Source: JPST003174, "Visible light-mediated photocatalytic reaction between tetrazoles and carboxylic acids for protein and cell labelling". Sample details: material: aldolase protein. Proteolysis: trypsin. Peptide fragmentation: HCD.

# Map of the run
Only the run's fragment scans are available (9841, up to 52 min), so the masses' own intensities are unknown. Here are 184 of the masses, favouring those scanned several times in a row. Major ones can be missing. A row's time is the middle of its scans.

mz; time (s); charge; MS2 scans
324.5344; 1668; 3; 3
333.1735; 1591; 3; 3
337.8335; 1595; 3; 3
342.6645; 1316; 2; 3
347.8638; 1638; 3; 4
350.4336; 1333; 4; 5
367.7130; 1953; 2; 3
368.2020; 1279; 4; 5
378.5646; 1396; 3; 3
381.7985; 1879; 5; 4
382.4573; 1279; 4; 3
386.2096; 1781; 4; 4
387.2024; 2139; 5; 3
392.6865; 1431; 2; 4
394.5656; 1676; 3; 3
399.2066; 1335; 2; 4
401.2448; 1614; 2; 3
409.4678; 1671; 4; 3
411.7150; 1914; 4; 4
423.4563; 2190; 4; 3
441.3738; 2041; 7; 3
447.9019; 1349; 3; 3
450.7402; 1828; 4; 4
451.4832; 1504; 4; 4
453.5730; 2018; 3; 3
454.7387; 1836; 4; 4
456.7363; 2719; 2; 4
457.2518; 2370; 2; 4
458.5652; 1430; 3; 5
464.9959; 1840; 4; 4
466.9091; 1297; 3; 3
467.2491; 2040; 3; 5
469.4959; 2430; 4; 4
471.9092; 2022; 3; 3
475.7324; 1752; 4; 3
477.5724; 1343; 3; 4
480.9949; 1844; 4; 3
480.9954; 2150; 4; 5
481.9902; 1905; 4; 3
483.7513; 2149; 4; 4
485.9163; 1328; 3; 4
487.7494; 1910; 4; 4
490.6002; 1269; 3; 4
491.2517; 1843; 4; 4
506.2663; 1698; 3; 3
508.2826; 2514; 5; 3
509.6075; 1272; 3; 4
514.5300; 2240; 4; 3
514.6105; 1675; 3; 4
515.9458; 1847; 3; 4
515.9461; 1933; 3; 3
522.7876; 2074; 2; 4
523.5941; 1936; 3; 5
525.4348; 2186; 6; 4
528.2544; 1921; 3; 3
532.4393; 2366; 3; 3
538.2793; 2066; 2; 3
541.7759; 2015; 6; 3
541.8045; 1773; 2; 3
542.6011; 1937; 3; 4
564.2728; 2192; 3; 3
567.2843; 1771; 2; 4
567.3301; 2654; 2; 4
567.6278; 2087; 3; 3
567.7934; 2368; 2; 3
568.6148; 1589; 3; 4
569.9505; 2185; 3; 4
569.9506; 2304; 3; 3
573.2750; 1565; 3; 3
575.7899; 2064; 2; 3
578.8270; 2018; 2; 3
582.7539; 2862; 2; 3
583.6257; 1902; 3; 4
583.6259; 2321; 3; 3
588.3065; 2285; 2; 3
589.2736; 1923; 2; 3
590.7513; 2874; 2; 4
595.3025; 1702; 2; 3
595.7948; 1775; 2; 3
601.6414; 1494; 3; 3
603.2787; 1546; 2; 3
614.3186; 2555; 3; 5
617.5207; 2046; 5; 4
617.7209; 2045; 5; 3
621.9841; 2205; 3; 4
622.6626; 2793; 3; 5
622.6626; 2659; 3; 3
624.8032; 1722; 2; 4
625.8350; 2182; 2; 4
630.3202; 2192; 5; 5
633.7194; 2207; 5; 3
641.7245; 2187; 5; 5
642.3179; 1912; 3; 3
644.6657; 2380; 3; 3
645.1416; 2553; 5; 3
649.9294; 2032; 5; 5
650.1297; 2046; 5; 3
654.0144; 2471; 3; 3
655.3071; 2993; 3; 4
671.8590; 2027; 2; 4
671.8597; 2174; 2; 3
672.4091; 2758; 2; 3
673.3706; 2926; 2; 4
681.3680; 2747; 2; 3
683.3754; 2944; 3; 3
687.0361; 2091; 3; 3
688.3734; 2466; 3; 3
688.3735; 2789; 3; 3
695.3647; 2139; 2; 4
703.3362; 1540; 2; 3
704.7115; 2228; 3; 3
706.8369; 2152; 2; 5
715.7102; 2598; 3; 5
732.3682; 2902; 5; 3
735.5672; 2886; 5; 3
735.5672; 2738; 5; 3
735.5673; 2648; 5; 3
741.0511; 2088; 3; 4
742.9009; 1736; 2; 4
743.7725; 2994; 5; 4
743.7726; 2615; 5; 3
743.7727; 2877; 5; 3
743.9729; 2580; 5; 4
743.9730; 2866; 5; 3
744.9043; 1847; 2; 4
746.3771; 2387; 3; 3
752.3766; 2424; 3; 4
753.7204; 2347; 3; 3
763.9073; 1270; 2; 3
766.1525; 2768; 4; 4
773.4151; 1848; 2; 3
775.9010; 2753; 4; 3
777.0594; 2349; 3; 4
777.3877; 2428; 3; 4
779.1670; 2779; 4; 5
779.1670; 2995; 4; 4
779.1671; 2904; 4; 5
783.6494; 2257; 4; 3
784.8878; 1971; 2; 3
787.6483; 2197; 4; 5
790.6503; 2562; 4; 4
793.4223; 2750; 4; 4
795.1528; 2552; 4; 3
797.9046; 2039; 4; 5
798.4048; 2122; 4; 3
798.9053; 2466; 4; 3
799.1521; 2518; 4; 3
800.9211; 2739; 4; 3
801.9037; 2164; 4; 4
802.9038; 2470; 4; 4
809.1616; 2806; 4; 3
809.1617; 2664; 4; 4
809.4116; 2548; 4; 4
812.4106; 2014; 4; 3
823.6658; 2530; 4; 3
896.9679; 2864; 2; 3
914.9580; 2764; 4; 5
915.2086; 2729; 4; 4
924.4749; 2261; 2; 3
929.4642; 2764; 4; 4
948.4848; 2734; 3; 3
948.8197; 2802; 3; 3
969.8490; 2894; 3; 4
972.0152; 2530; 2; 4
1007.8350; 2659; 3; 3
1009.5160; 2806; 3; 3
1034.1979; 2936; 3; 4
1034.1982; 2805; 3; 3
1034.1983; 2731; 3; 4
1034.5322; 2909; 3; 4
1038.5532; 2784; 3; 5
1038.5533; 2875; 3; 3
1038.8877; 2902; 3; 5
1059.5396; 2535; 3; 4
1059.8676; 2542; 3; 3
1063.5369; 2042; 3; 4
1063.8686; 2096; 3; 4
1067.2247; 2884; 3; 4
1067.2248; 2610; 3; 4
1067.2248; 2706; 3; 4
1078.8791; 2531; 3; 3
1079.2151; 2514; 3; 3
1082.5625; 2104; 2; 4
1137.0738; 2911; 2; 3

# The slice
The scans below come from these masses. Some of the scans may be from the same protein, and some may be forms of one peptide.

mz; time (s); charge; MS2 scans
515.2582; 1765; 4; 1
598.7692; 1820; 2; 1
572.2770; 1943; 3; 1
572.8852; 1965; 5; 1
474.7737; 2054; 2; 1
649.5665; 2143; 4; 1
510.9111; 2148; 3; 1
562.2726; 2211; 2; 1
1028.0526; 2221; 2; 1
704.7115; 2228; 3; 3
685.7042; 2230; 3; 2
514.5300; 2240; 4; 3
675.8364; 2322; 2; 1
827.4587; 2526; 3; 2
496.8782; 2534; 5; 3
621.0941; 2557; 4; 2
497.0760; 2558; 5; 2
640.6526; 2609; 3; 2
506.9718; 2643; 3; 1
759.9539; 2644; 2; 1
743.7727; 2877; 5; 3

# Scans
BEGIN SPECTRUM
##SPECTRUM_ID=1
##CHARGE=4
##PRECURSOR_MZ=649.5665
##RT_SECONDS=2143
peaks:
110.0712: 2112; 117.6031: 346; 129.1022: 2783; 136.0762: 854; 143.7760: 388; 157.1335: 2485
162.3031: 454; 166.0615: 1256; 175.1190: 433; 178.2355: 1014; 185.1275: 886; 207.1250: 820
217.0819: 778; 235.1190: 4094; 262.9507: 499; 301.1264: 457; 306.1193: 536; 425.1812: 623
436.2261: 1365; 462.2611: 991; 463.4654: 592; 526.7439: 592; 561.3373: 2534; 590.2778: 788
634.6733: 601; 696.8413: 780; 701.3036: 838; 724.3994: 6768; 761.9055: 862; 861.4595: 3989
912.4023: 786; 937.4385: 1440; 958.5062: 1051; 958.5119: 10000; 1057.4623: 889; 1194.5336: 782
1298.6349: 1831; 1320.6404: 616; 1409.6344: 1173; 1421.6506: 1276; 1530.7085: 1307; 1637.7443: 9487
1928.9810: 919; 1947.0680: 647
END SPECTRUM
ID: TDLNHENLKGGDDLDPHYVLSSR (0.90)
Protein: Creatine kinase M-type (CKM, P00563)
Explained peaks: 110.07 is imm. H; 136.08 is imm. Y; 175.12 is y1; 207.13 is internal PH-28; 217.08 is b2; 235.12 is internal PH; 561.34 is y5; 724.40 is y6; 861.46 is y7; 937.44 is b8; 958.51 is y8; 1409.63 is b13; 1530.71 is y14; 1637.74 is b15

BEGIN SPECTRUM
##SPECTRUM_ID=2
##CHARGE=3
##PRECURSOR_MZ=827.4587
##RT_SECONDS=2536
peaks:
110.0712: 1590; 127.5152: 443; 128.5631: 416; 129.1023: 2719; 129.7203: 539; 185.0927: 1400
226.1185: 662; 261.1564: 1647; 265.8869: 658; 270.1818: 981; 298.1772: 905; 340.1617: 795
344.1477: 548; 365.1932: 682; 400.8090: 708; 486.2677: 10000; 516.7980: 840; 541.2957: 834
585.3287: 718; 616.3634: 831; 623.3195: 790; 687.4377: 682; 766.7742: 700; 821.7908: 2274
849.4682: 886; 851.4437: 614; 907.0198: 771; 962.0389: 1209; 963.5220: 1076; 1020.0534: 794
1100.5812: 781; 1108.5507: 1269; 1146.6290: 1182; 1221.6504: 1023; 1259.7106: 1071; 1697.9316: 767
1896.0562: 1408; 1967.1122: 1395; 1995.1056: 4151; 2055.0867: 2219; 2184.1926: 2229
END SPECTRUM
ID: [+42.0106]-AALKDQLIHNLLKEEHVPQNK (0.99)
Protein: L-lactate dehydrogenase A chain (LDHA, P13491)
Explained peaks: 110.07 is imm. H; 129.10 is y1-18; 185.09 is b2; 226.12 is internal PQ; 261.16 is y2; 270.18 is a3; 298.18 is b3; 340.16 is internal PQN; 365.19 is internal IHN; 486.27 is y4; 516.80 is b9^2; 541.30 is b5; 585.33 is y5; 821.79 is prec-17^3; 851.44 is y7; 962.04 is y16-17^2; 1146.63 is b10; 1221.65 is y10; 1259.71 is b11; 1896.06 is b16; 1967.11 is a17; 1995.11 is b17; 2055.09 is y17

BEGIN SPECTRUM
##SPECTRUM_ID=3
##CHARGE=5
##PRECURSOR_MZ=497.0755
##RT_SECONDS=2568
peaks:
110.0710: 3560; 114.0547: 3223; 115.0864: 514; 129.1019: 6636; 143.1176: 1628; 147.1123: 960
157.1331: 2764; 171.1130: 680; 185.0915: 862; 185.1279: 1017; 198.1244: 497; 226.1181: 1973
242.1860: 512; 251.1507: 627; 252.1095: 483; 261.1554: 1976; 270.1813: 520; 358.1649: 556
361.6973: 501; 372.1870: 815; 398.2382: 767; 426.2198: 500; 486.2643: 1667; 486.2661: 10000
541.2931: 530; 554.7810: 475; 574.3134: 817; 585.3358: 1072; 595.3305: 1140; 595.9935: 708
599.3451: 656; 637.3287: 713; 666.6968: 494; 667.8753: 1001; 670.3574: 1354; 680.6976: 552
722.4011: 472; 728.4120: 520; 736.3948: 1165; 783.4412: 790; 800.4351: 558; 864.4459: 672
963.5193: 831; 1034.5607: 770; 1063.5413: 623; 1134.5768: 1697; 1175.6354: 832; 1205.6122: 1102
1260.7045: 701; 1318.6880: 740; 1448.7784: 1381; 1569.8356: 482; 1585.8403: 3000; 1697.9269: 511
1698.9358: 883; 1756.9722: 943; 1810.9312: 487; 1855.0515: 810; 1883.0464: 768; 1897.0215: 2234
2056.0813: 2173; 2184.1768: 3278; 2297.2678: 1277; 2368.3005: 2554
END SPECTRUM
Compared with scan 2, this peptide measures about 0.99 Da heavier. The peaks in common include that scan's y2, y4 and y5. Shifted by that mass: that scan's b11 to 1260.70, b16 to 1897.02.
ID: [+43.0058]-AALKDQLIHNLLKEEHVPQNK (0.75); AALK[+43.0058]DQLIHNLLKEEHVPQNK (0.10)
Protein: L-lactate dehydrogenase A chain (LDHA, P13491), if the peptide is right
Explained peaks, assuming the first: 110.07 is imm. H; 129.10 is y1-18; 147.11 is y1; 261.16 is y2; 361.70 is y6^2; 372.19 is y3-17; 426.22 is y7^2; 486.27 is y4; 554.78 is y9^2; 574.31 is b10^2; 585.34 is y5; 667.88 is y11^2; 670.36 is b6; 722.40 is y6; 728.41 is y18^3; 783.44 is b7; 1175.64 is y20-17^2; 1260.70 is b11; 1448.78 is y12; 1585.84 is y13; 1698.94 is y14; 1897.02 is b16

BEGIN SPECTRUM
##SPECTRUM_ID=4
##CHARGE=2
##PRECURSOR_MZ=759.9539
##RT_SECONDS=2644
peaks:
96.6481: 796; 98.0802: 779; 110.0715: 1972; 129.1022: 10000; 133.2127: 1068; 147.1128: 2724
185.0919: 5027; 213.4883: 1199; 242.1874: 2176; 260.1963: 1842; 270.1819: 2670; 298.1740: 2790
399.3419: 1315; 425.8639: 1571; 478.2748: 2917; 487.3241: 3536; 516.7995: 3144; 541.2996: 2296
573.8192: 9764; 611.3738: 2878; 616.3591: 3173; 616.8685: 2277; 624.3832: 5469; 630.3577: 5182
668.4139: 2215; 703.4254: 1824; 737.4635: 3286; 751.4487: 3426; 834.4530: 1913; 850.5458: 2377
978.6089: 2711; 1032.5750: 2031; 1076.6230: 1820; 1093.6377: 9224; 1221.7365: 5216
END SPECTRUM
Against scan 2, this peptide measures about 961.46 Da lighter. Recurring here: that scan's b2, b3, b5 and b9^2. Moved by the same mass: scan 2's y10 to 260.20 (y2 here), y17 to 1093.64 (y9 here).
ID: [+42.0106]-AALKDQLIHNLLK (0.99)
Protein: L-lactate dehydrogenase A chain (LDHA, P13491)
Explained peaks: 110.07 is imm. H; 129.10 is y1-18; 147.11 is y1; 185.09 is b2; 242.19 is y2-18; 260.20 is y2; 270.18 is a3; 298.17 is b3; 478.27 is internal LIHN; 487.32 is y4; 516.80 is b9^2; 541.30 is b5; 573.82 is b10^2; 611.37 is y10^2; 624.38 is y5; 630.36 is b11^2; 703.43 is y12^2; 737.46 is y6; 751.45 is prec-17^2; 850.55 is y7; 978.61 is y8; 1032.58 is b9; 1076.62 is y9-17; 1093.64 is y9; 1221.74 is y10

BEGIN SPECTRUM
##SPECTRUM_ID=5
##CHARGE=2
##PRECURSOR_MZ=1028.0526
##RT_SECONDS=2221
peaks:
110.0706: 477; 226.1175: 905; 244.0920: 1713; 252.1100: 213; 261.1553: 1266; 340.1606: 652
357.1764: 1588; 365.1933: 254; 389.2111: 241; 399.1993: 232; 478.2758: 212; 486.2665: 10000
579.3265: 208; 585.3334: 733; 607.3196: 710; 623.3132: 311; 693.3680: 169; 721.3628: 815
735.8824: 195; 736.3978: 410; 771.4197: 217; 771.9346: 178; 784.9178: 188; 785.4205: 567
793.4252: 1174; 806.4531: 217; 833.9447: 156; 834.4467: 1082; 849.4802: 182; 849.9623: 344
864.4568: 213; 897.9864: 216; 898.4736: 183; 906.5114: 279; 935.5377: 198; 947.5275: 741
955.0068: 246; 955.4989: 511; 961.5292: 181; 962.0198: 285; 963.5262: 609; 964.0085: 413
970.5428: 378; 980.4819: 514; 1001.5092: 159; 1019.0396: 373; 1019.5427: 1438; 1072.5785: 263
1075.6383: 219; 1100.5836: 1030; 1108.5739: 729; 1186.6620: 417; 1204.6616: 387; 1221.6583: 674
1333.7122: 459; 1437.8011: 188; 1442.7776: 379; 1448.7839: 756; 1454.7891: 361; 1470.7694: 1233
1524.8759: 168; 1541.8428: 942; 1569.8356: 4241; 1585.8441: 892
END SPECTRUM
Relative to scan 2, the neutral mass is about 425.26 Da lighter. The peaks in common include that scan's y2, y4, y5 and y10. Shifted by that mass: that scan's b10 to 721.36 (b6 here), b11 to 834.45 (b7 here), b16 to 1470.77 (b12 here), b17 to 1569.84 (b13 here).
ID: DQLIHNLLKEEHVPQNK (0.99)
Protein: L-lactate dehydrogenase A chain (LDHA, P13491)
Explained peaks: 110.07 is imm. H; 226.12 is internal PQ; 244.09 is b2; 252.11 is internal HN; 261.16 is y2; 340.16 is internal PQN; 357.18 is b3; 365.19 is internal IHN; 389.21 is y3; 478.28 is internal LIHN; 486.27 is y4; 579.33 is a5; 585.33 is y5; 607.32 is b5; 693.37 is a6; 721.36 is b6; 735.88 is b12^2; 784.92 is y13-17^2; 785.42 is b13^2; 793.43 is y13^2; 806.45 is a7; 833.94 is b14^2; 834.45 is b7; 849.96 is y14^2; 897.99 is b15^2; 906.51 is y15^2; 947.53 is b8; 955.01 is b16^2; 961.53 is y16-18^2; 962.02 is y16-17^2; 970.54 is y16^2; 980.48 is y8; 1019.04 is prec-18^2; 1019.54 is prec-17^2; 1075.64 is b9; 1108.57 is y9; 1186.66 is b10-18; 1204.66 is b10; 1221.66 is y10; 1333.71 is b11; 1442.78 is a12; 1448.78 is y12; 1470.77 is b12; 1541.84 is a13; 1569.84 is b13; 1585.84 is y13

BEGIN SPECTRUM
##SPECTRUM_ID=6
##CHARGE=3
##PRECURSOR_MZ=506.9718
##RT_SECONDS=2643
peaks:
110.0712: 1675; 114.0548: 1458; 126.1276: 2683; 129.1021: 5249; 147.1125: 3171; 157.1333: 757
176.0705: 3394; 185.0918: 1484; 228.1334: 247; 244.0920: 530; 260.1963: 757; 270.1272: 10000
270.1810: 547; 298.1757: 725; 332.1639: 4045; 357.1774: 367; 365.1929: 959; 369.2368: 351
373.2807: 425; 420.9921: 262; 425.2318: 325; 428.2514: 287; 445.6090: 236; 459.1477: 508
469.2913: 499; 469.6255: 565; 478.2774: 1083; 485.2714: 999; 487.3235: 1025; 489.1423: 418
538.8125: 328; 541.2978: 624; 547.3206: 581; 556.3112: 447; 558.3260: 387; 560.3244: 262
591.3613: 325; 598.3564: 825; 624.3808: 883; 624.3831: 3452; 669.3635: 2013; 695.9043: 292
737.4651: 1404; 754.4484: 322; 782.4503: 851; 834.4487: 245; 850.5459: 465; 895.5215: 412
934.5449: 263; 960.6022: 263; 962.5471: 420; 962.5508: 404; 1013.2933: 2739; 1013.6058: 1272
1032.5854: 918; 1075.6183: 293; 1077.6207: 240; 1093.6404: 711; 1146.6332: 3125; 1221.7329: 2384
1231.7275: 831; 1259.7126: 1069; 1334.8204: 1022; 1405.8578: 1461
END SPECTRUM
Same neutral mass as scan 4, at another charge and at about the same time. Shared peaks include that scan's y1, y2, y4, y5, y6, y7, y9 and y10.
ID: [+42.0106]-AALKDQLIHNLLK (0.99)
Protein: L-lactate dehydrogenase A chain (LDHA, P13491)
Explained peaks: 110.07 is imm. H; 114.05 is b1; 129.10 is y1-18; 147.11 is y1; 185.09 is b2; 228.13 is internal NL; 244.09 is internal DQ; 260.20 is y2; 270.18 is a3; 298.18 is b3; 357.18 is internal DQL; 365.19 is internal IHN; 369.24 is y6^2; 373.28 is y3; 428.25 is internal ALKD; 445.61 is y11^3; 469.29 is y12^3; 469.63 is y12^3+i; 478.28 is internal LIHN; 485.27 is internal LKDQ; 487.32 is y4; 538.81 is y9-17^2; 541.30 is b5; 547.32 is y9^2; 624.38 is y5; 669.36 is b6; 737.47 is y6; 850.55 is y7; 895.52 is b8; 1032.59 is b9; 1075.62 is y9-18; 1093.64 is y9; 1146.63 is b10; 1221.73 is y10; 1259.71 is b11; 1334.82 is y11; 1405.86 is y12

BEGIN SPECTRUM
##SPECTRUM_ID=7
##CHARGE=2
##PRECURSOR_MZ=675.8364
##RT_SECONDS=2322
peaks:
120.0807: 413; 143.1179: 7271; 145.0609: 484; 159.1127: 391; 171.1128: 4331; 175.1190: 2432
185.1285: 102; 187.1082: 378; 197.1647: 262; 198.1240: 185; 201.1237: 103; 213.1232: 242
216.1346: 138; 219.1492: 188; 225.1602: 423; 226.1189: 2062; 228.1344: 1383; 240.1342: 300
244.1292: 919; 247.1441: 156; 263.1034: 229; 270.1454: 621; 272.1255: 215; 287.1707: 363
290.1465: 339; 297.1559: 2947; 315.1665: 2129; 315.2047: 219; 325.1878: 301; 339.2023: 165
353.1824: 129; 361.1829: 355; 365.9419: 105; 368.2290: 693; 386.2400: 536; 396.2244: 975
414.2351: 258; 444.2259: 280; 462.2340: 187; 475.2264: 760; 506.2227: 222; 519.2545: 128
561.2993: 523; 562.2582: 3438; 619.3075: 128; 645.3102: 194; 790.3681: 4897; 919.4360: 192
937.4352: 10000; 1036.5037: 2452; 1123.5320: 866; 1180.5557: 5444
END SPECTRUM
ID: AVGSVFDISNADR (0.99)
Protein: Creatine kinase M-type (CKM, P00563)
Explained peaks: 120.08 is imm. F; 143.12 is a2; 145.06 is internal GS; 159.11 is internal SV-28; 171.11 is b2; 175.12 is y1; 187.11 is internal SV; 201.12 is internal IS; 219.15 is internal VF-28; 226.12 is internal VGS-18; 228.13 is b3; 244.13 is internal VGS; 247.14 is internal VF; 263.10 is internal FD; 287.17 is a4; 290.15 is y2; 297.16 is b4-18; 315.17 is b4; 361.18 is y3; 386.24 is a5; 396.22 is b5-18; 414.24 is b5; 475.23 is y4; 561.30 is b6; 562.26 is y5; 790.37 is y7; 937.44 is y8; 1036.50 is y9; 1123.53 is y10; 1180.56 is y11

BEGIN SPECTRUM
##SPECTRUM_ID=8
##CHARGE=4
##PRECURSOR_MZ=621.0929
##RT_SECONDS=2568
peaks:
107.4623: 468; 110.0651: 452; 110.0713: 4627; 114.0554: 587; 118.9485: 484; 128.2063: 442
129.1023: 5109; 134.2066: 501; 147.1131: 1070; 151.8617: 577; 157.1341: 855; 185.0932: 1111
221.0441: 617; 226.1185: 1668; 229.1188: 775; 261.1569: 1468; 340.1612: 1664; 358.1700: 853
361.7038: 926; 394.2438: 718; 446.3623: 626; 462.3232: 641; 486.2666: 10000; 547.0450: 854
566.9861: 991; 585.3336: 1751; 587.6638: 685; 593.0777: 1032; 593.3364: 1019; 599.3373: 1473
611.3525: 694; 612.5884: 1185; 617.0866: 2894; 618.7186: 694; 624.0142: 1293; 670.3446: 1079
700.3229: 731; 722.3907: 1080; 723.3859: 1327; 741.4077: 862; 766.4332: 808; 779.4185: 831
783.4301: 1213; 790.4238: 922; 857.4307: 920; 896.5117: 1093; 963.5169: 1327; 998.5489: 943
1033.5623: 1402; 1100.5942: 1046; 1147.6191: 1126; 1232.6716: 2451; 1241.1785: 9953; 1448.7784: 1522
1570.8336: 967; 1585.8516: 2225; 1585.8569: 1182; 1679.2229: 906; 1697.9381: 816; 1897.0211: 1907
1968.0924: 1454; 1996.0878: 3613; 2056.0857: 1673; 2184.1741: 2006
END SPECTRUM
Relative to scan 2, this peptide measures about 0.99 Da heavier. Shared peaks include scan 2's y2, y4 and y5. Moved by the same mass: scan 2's b10 to 1147.62, b16 to 1897.02, b17 to 1996.09.
ID: [+43.0058]-AALKDQLIHNLLKEEHVPQNK (0.75); AALK[+43.0058]DQLIHNLLKEEHVPQNK (0.05)
Protein: L-lactate dehydrogenase A chain (LDHA, P13491), if the peptide is right
Explained peaks, assuming the first: 110.07 is imm. H; 129.10 is y1-18; 147.11 is y1; 261.16 is y2; 340.16 is internal PQN; 361.70 is y6^2; 486.27 is y4; 566.99 is y14^3; 585.33 is y5; 670.34 is b6; 722.39 is y6; 783.43 is b7; 896.51 is b8; 998.55 is b17^2; 1033.56 is b9; 1147.62 is b10; 1241.18 is prec^2; 1448.78 is y12; 1585.85 is y13; 1897.02 is b16; 1968.09 is a17; 1996.09 is b17

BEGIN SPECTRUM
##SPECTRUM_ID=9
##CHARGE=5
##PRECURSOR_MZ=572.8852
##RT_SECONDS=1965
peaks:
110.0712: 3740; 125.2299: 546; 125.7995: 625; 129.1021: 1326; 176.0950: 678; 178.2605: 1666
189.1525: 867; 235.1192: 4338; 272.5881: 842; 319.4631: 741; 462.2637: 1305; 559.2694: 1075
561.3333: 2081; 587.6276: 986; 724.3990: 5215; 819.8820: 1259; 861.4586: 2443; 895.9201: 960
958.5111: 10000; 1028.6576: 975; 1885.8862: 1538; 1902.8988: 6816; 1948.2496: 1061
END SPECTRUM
Against scan 1, this peptide measures about 265.15 Da heavier. The peaks in common include that scan's y5, y6, y7 and y8. Shifted by that mass: scan 1's b15 to 1902.90 (b17 here).
ID: HKTDLNHENLKGGDDLDPHYVLSSR (0.60)
Protein: Creatine kinase M-type (CKM, P00563), if the peptide is right
Explained peaks: 110.07 is imm. H; 235.12 is internal PH; 462.26 is y4; 561.33 is y5; 724.40 is y6; 861.46 is y7; 958.51 is y8; 1902.90 is b17

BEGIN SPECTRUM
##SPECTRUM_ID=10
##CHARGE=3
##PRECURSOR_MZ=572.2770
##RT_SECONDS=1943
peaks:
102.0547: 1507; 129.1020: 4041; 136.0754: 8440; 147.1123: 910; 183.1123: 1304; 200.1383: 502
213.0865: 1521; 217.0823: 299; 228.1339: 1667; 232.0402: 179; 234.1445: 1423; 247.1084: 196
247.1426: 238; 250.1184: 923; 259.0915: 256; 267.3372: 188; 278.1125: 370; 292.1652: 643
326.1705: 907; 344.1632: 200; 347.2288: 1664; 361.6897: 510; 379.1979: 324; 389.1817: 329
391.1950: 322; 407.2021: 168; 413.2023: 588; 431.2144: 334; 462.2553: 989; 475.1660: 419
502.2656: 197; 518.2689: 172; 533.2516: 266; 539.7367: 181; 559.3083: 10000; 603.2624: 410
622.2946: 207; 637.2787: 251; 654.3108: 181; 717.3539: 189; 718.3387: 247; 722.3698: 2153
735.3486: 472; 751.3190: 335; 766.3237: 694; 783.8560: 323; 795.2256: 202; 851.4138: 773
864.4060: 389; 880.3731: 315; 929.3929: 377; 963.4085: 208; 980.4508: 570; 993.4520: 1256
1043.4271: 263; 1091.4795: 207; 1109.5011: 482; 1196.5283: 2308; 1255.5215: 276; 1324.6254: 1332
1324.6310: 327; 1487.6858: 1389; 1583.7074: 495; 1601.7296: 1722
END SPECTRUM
ID: LNYKSEEEYPDLSK (0.99)
Protein: Creatine kinase M-type (CKM, P00563)
Explained peaks: 102.05 is imm. E; 129.10 is y1-18; 136.08 is imm. Y; 147.11 is y1; 200.14 is a2; 213.09 is internal PD; 217.08 is internal SE; 228.13 is b2; 234.14 is y2; 250.12 is internal NY-28; 259.09 is internal EE; 278.11 is internal NY; 292.17 is internal YK; 326.17 is internal PDL; 347.23 is y3; 361.69 is y6^2; 379.20 is internal YKS; 391.20 is b3; 413.20 is internal PDLS; 462.26 is y4; 475.17 is internal SEEE; 502.27 is b4-17; 559.31 is y5; 717.35 is b6-18; 718.34 is b6-17; 722.37 is y6; 735.35 is y12-18^2; 851.41 is y7; 864.41 is b7; 980.45 is y8; 993.45 is b8; 1091.48 is y9-18; 1109.50 is y9; 1196.53 is y10; 1324.63 is y11; 1487.69 is y12; 1583.71 is y13-18; 1601.73 is y13

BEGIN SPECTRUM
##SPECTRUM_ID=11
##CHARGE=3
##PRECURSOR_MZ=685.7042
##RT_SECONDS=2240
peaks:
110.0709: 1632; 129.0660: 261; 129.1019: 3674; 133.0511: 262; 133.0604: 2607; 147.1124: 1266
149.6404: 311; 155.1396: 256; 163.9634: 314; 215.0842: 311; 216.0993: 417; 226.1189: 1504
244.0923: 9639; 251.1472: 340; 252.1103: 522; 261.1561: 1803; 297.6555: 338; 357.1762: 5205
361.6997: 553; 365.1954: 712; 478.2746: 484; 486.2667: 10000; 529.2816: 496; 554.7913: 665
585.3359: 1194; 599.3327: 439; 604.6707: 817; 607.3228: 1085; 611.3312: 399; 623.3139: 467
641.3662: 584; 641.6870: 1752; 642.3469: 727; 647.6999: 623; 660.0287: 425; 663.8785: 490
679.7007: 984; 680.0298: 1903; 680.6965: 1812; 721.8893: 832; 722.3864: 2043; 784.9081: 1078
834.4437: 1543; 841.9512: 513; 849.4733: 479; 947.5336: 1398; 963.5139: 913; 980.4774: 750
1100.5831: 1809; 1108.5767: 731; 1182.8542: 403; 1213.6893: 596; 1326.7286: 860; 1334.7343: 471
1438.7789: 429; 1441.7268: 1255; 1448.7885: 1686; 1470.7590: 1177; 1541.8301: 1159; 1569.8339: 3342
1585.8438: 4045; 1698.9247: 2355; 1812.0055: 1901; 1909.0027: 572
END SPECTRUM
Same neutral mass as scan 5, in a different charge state and at about the same time. The peaks in common include scan 5's b13, y2, y4, y5, y8, y9, y12 and y13.
ID: DQLIHNLLKEEHVPQNK (0.99)
Protein: L-lactate dehydrogenase A chain (LDHA, P13491)
Explained peaks: 110.07 is imm. H; 129.10 is y1-18; 147.11 is y1; 216.10 is a2; 226.12 is internal PQ; 244.09 is b2; 251.15 is internal IH; 252.11 is internal HN; 261.16 is y2; 357.18 is b3; 361.70 is y6^2; 365.20 is internal IHN; 478.27 is internal LIHN; 486.27 is y4; 554.79 is y9^2; 585.34 is y5; 604.67 is y15^3; 607.32 is b5; 611.33 is y10^2; 679.70 is prec-18^3; 680.03 is prec-17^3; 722.39 is y6; 784.91 is y13-17^2; 834.44 is b7; 947.53 is b8; 980.48 is y8; 1108.58 is y9; 1334.73 is y11; 1448.79 is y12; 1470.76 is b12; 1541.83 is a13; 1569.83 is b13; 1585.84 is y13; 1698.92 is y14; 1812.01 is y15; 1909.00 is b16

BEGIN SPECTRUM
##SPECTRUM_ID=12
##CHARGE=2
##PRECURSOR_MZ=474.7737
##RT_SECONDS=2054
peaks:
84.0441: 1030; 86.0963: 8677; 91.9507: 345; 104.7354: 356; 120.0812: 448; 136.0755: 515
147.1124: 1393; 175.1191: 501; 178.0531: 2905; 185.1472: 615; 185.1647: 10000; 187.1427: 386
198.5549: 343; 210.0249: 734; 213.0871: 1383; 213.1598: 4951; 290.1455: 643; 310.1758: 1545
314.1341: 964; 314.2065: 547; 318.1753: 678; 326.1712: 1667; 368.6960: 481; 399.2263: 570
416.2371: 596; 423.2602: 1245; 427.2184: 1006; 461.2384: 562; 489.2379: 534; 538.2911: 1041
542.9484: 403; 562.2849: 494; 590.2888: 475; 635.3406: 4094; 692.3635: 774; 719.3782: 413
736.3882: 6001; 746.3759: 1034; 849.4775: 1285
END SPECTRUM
ID: VLTPDLYK (0.99)
Protein: Creatine kinase M-type (CKM, P00563)
Explained peaks: 86.10 is imm. L/I; 136.08 is imm. Y; 147.11 is y1; 185.16 is a2; 213.09 is internal PD; 213.16 is b2; 310.18 is y2; 314.13 is internal TPD; 314.21 is b3; 318.18 is y5^2; 326.17 is internal PDL; 368.70 is y6^2; 416.24 is y7-18^2; 423.26 is y3; 427.22 is internal LTPD; 489.24 is internal PDLY; 538.29 is y4; 635.34 is y5; 736.39 is y6; 849.48 is y7

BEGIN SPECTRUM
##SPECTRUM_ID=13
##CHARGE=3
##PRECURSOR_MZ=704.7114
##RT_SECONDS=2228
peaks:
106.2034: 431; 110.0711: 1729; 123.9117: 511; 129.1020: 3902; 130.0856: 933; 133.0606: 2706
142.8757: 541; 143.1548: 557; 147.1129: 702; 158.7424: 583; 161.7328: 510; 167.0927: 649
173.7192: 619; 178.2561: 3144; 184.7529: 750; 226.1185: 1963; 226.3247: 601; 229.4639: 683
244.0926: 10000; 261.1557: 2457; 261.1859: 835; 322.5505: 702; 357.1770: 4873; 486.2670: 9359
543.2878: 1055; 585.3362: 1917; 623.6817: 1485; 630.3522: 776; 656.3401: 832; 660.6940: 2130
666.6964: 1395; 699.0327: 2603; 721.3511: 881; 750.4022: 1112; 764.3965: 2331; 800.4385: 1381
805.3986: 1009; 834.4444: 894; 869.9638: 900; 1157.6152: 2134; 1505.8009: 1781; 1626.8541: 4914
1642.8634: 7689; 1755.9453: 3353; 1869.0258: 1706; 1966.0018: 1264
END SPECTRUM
ID: DQLIHNLLKEEH[+57.0215]VPQNK (0.25); DQLIHNLLK[+57.0215]EEHVPQNK (0.20); DQLIHNLLKE[+57.0215]EHVPQNK (0.15); DQLIHNLLKEE[+57.0215]HVPQNK (0.15)
Protein: L-lactate dehydrogenase A chain (LDHA, P13491), if the peptide is right
Explained peaks, assuming the first: 110.07 is imm. H; 129.10 is y1-18; 130.09 is y1-17; 147.11 is y1; 226.12 is internal PQ; 244.09 is b2; 261.16 is y2; 357.18 is b3; 486.27 is y4; 585.34 is y5; 623.68 is y15^3; 699.03 is prec-17^3; 721.35 is b6; 764.40 is b12^2; 834.44 is b7; 869.96 is y14-17^2; 1505.80 is y12; 1626.85 is b13; 1642.86 is y13; 1755.95 is y14; 1869.03 is y15; 1966.00 is b16

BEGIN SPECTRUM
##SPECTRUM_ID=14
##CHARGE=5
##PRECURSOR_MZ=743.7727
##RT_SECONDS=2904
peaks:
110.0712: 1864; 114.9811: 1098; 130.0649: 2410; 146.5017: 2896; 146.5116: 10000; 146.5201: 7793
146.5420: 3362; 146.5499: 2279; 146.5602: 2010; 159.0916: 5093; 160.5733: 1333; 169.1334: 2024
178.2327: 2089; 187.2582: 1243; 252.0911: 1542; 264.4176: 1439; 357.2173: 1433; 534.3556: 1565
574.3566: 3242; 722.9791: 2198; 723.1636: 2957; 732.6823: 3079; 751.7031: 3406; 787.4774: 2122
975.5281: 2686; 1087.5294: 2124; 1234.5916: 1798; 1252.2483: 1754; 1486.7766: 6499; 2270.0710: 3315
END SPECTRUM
ID: no confident match

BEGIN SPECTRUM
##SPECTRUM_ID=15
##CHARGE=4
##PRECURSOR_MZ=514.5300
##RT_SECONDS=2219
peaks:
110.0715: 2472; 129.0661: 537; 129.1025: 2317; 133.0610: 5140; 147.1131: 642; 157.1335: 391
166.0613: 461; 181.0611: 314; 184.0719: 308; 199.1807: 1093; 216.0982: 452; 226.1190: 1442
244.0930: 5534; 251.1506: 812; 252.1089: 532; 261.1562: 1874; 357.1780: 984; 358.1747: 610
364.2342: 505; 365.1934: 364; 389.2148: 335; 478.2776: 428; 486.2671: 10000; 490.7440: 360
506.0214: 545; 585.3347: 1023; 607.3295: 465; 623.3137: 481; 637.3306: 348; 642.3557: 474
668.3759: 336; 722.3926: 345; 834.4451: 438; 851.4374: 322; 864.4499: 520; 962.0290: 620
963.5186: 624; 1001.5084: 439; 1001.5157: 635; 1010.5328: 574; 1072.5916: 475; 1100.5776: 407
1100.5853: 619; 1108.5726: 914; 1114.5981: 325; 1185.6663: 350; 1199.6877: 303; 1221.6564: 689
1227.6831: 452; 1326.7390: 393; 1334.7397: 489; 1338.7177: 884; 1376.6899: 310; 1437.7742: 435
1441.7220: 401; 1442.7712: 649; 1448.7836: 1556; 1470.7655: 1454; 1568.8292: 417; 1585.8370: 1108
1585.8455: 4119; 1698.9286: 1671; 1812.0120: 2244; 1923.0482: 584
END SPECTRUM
Same neutral mass as scan 11, at another charge and at about the same time. Recurring here: scan 11's y5, y6, y9, y11, y12, y13, y14 and y15.
ID: DQLIHNLLKEEHVPQNK (0.99)
Protein: L-lactate dehydrogenase A chain (LDHA, P13491)
Explained peaks: 110.07 is imm. H; 129.10 is y1-18; 147.11 is y1; 216.10 is a2; 226.12 is internal PQ; 244.09 is b2; 251.15 is internal IH; 252.11 is internal HN; 261.16 is y2; 357.18 is b3; 364.23 is internal LIH; 365.19 is internal IHN; 389.21 is y3; 478.28 is internal LIHN; 486.27 is y4; 490.74 is y8^2; 585.33 is y5; 722.39 is y6; 834.45 is b7; 851.44 is y7; 962.03 is y16-17^2; 1108.57 is y9; 1221.66 is y10; 1334.74 is y11; 1442.77 is a12; 1448.78 is y12; 1470.77 is b12; 1568.83 is y13-17; 1585.85 is y13; 1698.93 is y14; 1812.01 is y15; 1923.05 is y16-17

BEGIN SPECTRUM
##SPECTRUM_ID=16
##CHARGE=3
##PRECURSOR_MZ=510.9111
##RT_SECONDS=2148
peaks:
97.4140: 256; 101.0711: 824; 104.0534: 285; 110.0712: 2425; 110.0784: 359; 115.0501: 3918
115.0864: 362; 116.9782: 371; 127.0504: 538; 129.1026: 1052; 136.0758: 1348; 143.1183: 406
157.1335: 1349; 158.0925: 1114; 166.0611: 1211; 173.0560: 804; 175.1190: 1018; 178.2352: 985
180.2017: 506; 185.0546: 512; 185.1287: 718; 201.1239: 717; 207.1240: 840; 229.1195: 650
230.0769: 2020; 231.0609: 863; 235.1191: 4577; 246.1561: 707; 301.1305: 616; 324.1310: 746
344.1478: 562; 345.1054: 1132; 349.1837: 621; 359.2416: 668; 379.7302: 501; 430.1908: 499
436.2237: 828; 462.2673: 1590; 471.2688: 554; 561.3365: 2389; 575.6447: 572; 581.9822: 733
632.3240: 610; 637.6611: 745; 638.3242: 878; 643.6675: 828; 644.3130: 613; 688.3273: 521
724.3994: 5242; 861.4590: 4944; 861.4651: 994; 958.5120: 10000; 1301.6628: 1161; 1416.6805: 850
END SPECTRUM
Against scan 1, this peptide measures about 1064.53 Da lighter. The peaks in common include scan 1's y1, y5, y6, y7 and y8. Moved by the same mass: that scan's b13 to 345.11 (b4 here).
ID: GGDDLDPHYVLSSR (0.99)
Protein: Creatine kinase M-type (CKM, P00563)
Explained peaks: 110.07 is imm. H; 115.05 is b2; 136.08 is imm. Y; 158.09 is y1-17; 173.06 is internal GD; 175.12 is y1; 201.12 is internal LS; 207.12 is internal PH-28; 229.12 is internal DL; 230.08 is b3; 231.06 is internal DD; 235.12 is internal PH; 301.13 is internal HY; 344.15 is internal DDL; 345.11 is b4; 349.18 is y3; 462.27 is y4; 561.34 is y5; 724.40 is y6; 861.46 is y7; 958.51 is y8; 1416.68 is y12

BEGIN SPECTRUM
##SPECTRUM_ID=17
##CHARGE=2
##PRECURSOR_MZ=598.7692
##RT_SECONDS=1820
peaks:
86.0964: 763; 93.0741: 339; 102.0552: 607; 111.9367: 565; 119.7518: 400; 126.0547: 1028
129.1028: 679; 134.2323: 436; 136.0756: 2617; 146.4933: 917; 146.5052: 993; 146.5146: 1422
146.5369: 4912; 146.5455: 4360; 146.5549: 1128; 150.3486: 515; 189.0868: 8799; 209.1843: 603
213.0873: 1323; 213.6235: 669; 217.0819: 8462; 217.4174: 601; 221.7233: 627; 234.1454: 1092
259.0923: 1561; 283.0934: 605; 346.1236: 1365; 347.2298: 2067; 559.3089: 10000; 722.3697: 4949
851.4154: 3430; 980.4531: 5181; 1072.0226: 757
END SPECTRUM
Compared with scan 10, this peptide measures about 518.29 Da lighter. The peaks in common include that scan's y2, y3, y5, y6, y7 and y8. Moved by the same mass: scan 10's b7 to 346.12 (b3 here).
ID: SEEEYPDLSK (0.99)
Protein: Creatine kinase M-type (CKM, P00563)
Explained peaks: 86.10 is imm. L/I; 102.06 is imm. E; 129.10 is y1-18; 136.08 is imm. Y; 189.09 is a2; 213.09 is internal PD; 217.08 is b2; 234.15 is y2; 259.09 is internal EE; 346.12 is b3; 347.23 is y3; 559.31 is y5; 722.37 is y6; 851.42 is y7; 980.45 is y8

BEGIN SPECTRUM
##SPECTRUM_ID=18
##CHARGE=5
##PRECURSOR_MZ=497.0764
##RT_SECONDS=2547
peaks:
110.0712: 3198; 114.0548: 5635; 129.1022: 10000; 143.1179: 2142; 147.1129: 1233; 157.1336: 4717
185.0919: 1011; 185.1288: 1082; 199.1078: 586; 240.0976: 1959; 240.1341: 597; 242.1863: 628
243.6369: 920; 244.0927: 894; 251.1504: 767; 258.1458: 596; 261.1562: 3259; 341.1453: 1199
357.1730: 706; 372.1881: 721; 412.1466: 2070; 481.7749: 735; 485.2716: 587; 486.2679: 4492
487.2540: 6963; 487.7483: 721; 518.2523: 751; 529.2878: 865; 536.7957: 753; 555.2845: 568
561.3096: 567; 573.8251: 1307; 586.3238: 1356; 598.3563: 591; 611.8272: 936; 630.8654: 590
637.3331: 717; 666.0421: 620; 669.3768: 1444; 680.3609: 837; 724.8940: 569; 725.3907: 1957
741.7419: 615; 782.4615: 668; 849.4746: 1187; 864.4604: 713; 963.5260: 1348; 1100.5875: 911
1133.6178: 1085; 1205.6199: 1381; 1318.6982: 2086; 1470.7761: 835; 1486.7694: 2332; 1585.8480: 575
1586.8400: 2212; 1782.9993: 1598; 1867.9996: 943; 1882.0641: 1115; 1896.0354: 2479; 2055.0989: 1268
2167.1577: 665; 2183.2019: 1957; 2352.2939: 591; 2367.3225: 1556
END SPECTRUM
ID: [+43.0058]-AALKDQLIHNLLKEEHVPQNK (0.20); AALK[+43.0058]DQLIHNLLKEEHVPQNK (0.15)
Protein: L-lactate dehydrogenase A chain (LDHA, P13491), if the peptide is right
Explained peaks, assuming the first: 110.07 is imm. H; 129.10 is y1-18; 147.11 is y1; 243.64 is y4^2; 261.16 is y2; 372.19 is y3-17; 485.27 is internal LKDQ; 486.27 is y4; 529.29 is y13^3; 666.04 is b17^3; 724.89 is y12^2; 1585.85 is y13; 2055.10 is y17; 2183.20 is y18; 2367.32 is y20

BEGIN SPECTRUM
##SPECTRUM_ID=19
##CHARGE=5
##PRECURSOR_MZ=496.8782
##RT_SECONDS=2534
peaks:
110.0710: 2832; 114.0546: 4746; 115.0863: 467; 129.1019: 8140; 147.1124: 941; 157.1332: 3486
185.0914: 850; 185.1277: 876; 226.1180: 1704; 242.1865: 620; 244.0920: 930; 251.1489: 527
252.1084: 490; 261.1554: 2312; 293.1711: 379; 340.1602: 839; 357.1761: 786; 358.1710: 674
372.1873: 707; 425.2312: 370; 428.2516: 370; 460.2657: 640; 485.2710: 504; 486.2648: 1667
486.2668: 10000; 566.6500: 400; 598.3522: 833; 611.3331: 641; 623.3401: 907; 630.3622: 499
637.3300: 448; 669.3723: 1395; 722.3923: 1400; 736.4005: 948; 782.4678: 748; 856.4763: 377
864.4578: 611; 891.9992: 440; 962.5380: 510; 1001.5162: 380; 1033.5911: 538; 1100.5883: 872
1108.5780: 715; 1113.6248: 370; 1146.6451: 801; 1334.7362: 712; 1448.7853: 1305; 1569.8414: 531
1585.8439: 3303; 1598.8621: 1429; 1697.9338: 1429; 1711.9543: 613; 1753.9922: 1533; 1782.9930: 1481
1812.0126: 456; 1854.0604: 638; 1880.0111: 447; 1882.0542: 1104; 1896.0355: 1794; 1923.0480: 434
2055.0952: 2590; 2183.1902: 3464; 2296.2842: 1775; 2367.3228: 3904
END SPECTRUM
The same neutral mass as scan 2, at another charge and at about the same time. The peaks in common include that scan's b2, b16, y2, y4 and y17.
ID: [+42.0106]-AALKDQLIHNLLKEEHVPQNK (0.98)
Protein: L-lactate dehydrogenase A chain (LDHA, P13491)
Explained peaks: 110.07 is imm. H; 114.05 is b1; 129.10 is y1-18; 147.11 is y1; 157.13 is internal AL-28; 185.09 is b2; 185.13 is internal AL; 226.12 is internal PQ; 242.19 is internal LK; 244.09 is internal DQ; 251.15 is internal IH; 252.11 is internal HN; 261.16 is y2; 293.17 is y5^2; 340.16 is internal PQN; 357.18 is internal DQL; 372.19 is y3-17; 428.25 is internal ALKD; 485.27 is internal LKDQ; 486.27 is y4; 611.33 is y10^2; 630.36 is b11^2; 722.39 is y6; 1108.58 is y9; 1334.74 is y11; 1448.79 is y12; 1585.84 is y13; 1812.01 is y15; 1896.04 is b16; 1923.05 is y16-17; 2055.10 is y17; 2183.19 is y18; 2296.28 is y19; 2367.32 is y20

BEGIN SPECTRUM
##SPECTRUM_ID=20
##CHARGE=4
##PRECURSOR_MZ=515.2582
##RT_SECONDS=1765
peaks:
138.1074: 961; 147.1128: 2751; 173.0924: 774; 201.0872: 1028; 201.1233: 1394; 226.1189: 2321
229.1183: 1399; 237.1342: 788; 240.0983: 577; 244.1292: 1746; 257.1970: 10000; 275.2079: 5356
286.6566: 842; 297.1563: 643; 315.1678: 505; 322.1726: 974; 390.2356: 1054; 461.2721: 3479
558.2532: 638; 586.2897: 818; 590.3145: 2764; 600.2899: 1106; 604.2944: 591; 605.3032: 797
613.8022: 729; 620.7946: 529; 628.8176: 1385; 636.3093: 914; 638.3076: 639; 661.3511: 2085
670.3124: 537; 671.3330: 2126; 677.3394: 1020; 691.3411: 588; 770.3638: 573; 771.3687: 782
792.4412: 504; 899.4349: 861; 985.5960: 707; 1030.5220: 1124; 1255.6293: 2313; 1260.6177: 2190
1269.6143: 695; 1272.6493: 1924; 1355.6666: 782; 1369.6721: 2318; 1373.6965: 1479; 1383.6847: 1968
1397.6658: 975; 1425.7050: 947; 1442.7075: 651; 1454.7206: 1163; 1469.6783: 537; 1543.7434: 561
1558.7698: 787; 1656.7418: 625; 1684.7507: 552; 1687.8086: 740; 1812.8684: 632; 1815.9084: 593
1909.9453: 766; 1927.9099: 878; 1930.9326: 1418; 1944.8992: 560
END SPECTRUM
ID: LDKENALDRAEQAEAEQK (0.99)
Protein: Tropomyosin alpha-3 chain (TPM3, Q5KR47, Bos taurus)
Explained peaks: 147.11 is y1; 201.12 is a2; 229.12 is b2; 586.29 is y5-18; 600.29 is b5; 604.29 is y5; 671.33 is b6; 899.43 is b8; 1255.63 is b11; 1369.67 is y12-18; 1383.68 is b12; 1454.72 is b13; 1684.75 is y15-17; 1812.87 is y16-17; 1927.91 is y17-17; 1944.90 is y17

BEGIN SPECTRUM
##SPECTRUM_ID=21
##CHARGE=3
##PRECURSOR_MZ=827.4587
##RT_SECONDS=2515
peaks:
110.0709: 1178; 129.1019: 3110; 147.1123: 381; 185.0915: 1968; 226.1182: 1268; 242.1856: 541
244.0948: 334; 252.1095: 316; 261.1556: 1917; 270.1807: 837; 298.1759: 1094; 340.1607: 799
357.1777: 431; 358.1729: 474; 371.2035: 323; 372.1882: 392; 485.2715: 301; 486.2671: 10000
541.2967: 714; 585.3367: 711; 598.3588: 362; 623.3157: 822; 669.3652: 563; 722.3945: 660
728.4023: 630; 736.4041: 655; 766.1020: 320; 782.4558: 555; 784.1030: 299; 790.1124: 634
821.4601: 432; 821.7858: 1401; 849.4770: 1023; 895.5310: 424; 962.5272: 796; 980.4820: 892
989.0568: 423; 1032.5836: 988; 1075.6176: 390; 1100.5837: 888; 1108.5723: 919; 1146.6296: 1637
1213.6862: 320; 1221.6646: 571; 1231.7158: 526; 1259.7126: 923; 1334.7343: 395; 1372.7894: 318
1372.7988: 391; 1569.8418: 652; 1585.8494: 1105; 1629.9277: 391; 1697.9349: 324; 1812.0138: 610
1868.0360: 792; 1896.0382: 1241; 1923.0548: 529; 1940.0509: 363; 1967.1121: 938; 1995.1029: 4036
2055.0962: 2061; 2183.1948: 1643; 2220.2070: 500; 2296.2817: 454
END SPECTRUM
Same precursor as scan 2 and at about the same time. Recurring here: that scan's b11, b16, b17, y2, y4, y5, y10 and y17.
ID: [+42.0106]-AALKDQLIHNLLKEEHVPQNK (0.99)
Protein: L-lactate dehydrogenase A chain (LDHA, P13491)
Explained peaks: 110.07 is imm. H; 129.10 is y1-18; 147.11 is y1; 185.09 is b2; 226.12 is internal PQ; 242.19 is internal LK; 244.09 is internal DQ; 252.11 is internal HN; 261.16 is y2; 270.18 is a3; 298.18 is b3; 340.16 is internal PQN; 357.18 is internal DQL; 371.20 is y3-18; 372.19 is y3-17; 485.27 is internal LKDQ; 486.27 is y4; 541.30 is b5; 585.34 is y5; 669.37 is b6; 722.39 is y6; 728.40 is y18^3; 766.10 is y19^3; 821.46 is prec-18^3; 821.79 is prec-17^3; 895.53 is b8; 980.48 is y8; 989.06 is b17-18^2; 1032.58 is b9; 1108.57 is y9; 1146.63 is b10; 1221.66 is y10; 1231.72 is a11; 1259.71 is b11; 1334.73 is y11; 1372.80 is b12; 1585.85 is y13; 1629.93 is b14; 1812.01 is y15; 1868.04 is a16; 1896.04 is b16; 1923.05 is y16-17; 1940.05 is y16; 1967.11 is a17; 1995.10 is b17; 2055.10 is y17; 2183.19 is y18; 2220.21 is b19; 2296.28 is y19

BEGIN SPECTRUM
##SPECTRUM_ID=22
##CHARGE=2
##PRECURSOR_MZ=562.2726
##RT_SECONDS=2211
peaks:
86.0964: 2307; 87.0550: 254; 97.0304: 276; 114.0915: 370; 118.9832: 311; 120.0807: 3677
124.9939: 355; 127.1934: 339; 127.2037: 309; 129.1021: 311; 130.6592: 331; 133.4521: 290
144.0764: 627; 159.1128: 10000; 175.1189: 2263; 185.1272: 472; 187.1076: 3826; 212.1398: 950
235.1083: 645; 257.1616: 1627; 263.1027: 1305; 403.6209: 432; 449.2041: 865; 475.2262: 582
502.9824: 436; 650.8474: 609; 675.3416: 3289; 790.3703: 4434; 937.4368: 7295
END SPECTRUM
Compared with scan 7, this peptide measures about 227.13 Da lighter. Recurring here: scan 7's y1, y4, y7 and y8. Shifted by that mass: that scan's b5 to 187.11 (b2 here).
ID: SVFDISNADR (0.99)
Protein: Creatine kinase M-type (CKM, P00563)
Explained peaks: 86.10 is imm. L/I; 87.06 is imm. N; 120.08 is imm. F; 159.11 is a2; 175.12 is y1; 187.11 is b2; 235.11 is internal FD-28; 263.10 is internal FD; 449.20 is b4; 475.23 is y4; 675.34 is y6; 790.37 is y7; 937.44 is y8

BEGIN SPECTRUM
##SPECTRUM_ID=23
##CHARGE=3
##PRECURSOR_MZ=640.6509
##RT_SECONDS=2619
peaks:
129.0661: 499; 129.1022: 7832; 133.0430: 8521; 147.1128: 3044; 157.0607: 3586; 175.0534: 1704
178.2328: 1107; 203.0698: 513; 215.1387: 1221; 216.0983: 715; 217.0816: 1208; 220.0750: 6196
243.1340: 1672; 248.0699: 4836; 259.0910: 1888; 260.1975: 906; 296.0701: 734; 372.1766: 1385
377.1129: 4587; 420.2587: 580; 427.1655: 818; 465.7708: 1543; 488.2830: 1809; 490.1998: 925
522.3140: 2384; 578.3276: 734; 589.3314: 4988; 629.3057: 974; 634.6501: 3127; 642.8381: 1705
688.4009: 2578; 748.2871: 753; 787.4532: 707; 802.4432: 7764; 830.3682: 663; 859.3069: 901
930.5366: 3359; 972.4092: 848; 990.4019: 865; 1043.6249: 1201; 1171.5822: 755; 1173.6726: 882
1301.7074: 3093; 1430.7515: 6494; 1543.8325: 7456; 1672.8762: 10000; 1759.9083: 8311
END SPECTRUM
ID: C[+57.0215]SELEEELKNVTNNLK (0.99)
Protein: Tropomyosin alpha-3 chain (TPM3, Q5KR47, Bos taurus)
Explained peaks: 129.10 is y1-18; 133.04 is a1; 147.11 is y1; 215.14 is internal EL-28; 216.10 is internal TN; 217.08 is internal SE; 220.08 is a2; 243.13 is internal EL; 248.07 is b2; 259.09 is internal EE; 260.20 is y2; 372.18 is internal ELE; 377.11 is b3; 465.77 is y8^2; 488.28 is y4; 490.20 is b4; 522.31 is y9^2; 578.33 is y10-17^2; 589.33 is y5; 634.65 is prec-18^3; 642.84 is y11-17^2; 688.40 is y6; 748.29 is b6; 802.44 is y7; 859.31 is b7-18; 930.54 is y8; 990.40 is b8; 1043.62 is y9; 1301.71 is y11; 1430.75 is y12; 1543.83 is y13; 1672.88 is y14; 1759.91 is y15

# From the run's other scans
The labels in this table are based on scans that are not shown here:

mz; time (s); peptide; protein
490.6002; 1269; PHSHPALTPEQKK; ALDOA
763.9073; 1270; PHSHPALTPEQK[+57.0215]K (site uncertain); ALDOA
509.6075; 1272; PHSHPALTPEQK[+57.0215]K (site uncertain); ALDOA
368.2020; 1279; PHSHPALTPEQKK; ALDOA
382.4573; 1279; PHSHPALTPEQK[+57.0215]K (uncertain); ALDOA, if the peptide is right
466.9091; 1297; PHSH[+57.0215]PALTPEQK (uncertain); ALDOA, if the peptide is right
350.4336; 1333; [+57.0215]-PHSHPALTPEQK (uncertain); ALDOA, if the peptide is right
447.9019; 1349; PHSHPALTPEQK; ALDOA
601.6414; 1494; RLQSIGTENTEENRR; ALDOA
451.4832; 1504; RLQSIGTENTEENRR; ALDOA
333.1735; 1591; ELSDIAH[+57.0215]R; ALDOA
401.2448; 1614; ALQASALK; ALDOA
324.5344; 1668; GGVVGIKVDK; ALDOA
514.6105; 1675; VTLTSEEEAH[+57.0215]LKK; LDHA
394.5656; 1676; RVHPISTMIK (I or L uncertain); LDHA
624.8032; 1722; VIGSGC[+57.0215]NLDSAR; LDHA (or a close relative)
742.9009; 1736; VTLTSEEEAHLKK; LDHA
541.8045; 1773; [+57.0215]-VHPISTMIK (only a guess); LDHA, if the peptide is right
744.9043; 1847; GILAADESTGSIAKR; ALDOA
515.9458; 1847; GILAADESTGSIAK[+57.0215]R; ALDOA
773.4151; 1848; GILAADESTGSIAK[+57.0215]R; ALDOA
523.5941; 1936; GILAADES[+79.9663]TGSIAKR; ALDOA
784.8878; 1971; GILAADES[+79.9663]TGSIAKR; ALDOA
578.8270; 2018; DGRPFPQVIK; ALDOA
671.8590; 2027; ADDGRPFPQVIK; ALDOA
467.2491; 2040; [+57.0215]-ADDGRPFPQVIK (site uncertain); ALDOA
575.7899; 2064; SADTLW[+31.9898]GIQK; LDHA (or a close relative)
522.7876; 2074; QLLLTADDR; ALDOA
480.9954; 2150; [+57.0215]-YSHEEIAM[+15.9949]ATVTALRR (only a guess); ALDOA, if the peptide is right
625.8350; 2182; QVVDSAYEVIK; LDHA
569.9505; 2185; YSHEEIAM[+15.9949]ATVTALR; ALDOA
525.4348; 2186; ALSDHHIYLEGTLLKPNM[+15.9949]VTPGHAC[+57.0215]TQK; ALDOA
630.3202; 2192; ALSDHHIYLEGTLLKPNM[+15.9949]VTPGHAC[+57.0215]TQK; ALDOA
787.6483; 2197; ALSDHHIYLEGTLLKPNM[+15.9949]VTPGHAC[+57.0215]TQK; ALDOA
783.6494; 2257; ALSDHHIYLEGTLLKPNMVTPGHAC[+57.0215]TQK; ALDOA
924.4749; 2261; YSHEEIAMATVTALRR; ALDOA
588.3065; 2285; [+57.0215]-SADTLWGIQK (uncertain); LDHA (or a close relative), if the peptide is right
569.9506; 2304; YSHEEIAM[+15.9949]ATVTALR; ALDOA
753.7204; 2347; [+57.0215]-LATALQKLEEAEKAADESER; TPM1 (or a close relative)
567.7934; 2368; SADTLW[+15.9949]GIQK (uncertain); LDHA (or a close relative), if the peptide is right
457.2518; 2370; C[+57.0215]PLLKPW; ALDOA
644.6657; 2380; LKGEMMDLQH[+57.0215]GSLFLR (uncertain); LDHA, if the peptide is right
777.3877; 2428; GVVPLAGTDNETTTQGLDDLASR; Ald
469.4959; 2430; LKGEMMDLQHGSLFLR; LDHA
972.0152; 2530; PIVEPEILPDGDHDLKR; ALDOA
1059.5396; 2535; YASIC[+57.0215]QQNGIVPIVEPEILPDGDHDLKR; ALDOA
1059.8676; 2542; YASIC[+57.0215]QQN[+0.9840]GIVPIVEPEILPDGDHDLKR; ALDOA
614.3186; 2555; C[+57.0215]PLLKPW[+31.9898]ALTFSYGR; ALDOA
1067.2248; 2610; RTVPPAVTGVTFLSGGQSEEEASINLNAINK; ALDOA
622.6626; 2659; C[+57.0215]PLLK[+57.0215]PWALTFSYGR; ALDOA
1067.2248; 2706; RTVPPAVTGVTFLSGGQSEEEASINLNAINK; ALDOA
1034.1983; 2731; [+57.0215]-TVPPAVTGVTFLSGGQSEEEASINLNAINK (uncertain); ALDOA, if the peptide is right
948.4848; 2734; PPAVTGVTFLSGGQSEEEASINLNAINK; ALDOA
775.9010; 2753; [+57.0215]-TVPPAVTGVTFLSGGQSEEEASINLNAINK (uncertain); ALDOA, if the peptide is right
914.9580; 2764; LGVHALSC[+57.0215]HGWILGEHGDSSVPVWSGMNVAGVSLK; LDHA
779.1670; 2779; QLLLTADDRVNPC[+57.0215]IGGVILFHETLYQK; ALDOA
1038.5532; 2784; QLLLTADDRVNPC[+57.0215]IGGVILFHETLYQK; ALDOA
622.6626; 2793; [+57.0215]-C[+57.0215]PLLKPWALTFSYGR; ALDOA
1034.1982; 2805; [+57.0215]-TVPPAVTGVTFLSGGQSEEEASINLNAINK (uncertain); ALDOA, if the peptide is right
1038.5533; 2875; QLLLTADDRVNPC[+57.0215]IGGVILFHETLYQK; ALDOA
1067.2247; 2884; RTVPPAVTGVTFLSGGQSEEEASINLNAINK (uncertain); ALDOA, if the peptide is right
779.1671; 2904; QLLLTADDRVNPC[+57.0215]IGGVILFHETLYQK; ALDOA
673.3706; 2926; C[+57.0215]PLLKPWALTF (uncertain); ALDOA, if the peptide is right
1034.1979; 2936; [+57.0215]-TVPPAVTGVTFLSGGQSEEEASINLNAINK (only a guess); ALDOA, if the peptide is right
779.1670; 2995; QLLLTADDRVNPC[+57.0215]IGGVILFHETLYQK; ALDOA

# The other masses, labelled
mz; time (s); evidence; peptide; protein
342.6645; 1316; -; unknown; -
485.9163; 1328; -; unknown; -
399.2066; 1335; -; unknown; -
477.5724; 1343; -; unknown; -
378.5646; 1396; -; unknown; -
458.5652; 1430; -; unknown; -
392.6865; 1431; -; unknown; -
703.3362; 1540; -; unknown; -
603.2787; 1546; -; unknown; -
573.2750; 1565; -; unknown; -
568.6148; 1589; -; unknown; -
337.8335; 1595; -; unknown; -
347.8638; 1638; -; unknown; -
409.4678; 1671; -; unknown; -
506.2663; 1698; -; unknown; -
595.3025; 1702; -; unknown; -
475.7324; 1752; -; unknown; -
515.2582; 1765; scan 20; LDKENALDRAEQAEAEQK; TPM3
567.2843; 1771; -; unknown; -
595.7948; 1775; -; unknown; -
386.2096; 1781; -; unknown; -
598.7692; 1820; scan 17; SEEEYPDLSK; CKM
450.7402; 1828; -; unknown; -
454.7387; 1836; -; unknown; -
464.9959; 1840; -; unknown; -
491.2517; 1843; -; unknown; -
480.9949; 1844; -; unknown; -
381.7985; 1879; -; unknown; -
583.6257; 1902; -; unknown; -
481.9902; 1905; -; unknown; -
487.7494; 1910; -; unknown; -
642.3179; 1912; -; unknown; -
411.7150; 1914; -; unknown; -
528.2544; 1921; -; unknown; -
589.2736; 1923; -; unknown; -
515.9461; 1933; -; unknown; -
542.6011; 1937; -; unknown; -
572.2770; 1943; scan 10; LNYKSEEEYPDLSK; CKM
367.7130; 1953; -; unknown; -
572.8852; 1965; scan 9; HKTDLNHENLKGGDDLDPHYVLSSR (uncertain); CKM, if the peptide is right
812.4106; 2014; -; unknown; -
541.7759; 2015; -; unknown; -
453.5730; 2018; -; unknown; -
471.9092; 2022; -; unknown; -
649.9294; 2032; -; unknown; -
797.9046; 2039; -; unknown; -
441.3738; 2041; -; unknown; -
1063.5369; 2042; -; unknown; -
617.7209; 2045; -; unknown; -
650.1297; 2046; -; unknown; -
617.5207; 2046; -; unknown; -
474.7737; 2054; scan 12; VLTPDLYK; CKM
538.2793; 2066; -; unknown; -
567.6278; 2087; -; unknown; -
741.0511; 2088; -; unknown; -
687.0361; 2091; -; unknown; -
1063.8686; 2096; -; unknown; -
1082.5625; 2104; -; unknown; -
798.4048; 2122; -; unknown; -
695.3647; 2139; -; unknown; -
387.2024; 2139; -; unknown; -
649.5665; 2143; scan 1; TDLNHENLKGGDDLDPHYVLSSR; CKM
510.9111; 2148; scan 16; GGDDLDPHYVLSSR; CKM
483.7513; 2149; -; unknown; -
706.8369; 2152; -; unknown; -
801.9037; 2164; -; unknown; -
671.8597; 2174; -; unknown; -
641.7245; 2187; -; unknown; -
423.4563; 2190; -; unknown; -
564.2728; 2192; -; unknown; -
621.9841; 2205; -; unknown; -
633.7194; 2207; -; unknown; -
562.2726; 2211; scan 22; SVFDISNADR; CKM
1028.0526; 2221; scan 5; DQLIHNLLKEEHVPQNK; LDHA
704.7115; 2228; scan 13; DQLIHNLLKEEH[+57.0215]VPQNK (only a guess); LDHA, if the peptide is right
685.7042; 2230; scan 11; DQLIHNLLKEEHVPQNK; LDHA
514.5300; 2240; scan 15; DQLIHNLLKEEHVPQNK; LDHA
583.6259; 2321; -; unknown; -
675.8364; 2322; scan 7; AVGSVFDISNADR; CKM
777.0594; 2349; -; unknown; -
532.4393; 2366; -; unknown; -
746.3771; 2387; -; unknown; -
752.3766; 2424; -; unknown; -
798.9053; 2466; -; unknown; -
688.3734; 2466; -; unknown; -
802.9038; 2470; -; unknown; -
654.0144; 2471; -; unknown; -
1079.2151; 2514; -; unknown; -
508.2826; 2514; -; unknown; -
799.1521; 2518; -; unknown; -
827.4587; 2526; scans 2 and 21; [+42.0106]-AALKDQLIHNLLKEEHVPQNK; LDHA
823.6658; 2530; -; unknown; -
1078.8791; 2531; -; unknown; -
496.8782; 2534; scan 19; [+42.0106]-AALKDQLIHNLLKEEHVPQNK; LDHA
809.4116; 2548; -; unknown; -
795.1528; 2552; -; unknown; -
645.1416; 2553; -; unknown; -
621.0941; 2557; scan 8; [+43.0058]-AALKDQLIHNLLKEEHVPQNK (uncertain); LDHA, if the peptide is right
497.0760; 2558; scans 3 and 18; [+43.0058]-AALKDQLIHNLLKEEHVPQNK (uncertain); LDHA, if the peptide is right
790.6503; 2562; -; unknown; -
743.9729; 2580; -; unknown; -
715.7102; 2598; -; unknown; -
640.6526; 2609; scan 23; C[+57.0215]SELEEELKNVTNNLK; TPM3
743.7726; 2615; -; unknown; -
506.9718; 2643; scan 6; [+42.0106]-AALKDQLIHNLLK; LDHA
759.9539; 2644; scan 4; [+42.0106]-AALKDQLIHNLLK; LDHA
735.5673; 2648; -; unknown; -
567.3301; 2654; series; probably a PEG-type polymer or detergent, in a series 44.026 Da apart in neutral mass; -
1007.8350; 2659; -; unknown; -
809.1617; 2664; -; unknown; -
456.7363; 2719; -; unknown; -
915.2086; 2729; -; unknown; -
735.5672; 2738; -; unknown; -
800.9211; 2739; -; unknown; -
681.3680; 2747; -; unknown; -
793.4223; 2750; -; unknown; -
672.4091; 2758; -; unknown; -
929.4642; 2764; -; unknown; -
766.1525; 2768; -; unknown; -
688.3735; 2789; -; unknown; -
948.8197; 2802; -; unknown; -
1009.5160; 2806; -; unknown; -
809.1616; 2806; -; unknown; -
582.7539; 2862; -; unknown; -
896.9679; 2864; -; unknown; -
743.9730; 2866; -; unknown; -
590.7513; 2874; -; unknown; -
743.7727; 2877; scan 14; unknown; -
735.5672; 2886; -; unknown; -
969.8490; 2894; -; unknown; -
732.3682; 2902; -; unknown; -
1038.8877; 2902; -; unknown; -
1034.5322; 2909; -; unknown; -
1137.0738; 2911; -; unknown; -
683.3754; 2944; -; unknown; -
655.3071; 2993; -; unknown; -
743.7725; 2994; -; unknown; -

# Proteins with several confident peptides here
- Scans 1, 7, 10, 12, 16, 17 and 22: 7 peptides of Creatine kinase M-type (CKM, P00563). These scans cover residues 12-25, 33-40, 108-130 and 329-341 of its 381 residues. Scan 9 may belong here too.
- Scans 2, 4, 5, 6, 11, 15, 19 and 21: 3 peptides of L-lactate dehydrogenase A chain (LDHA, P13491). These scans cover residues 2-22 of its 332 residues. Scans 3, 8, 13 and 18 may belong here too.
- Scans 20 and 23: 2 peptides of Tropomyosin alpha-3 chain (TPM3, Q5KR47, Bos taurus). These scans cover residues 13-30 and 190-205 of its 284 residues.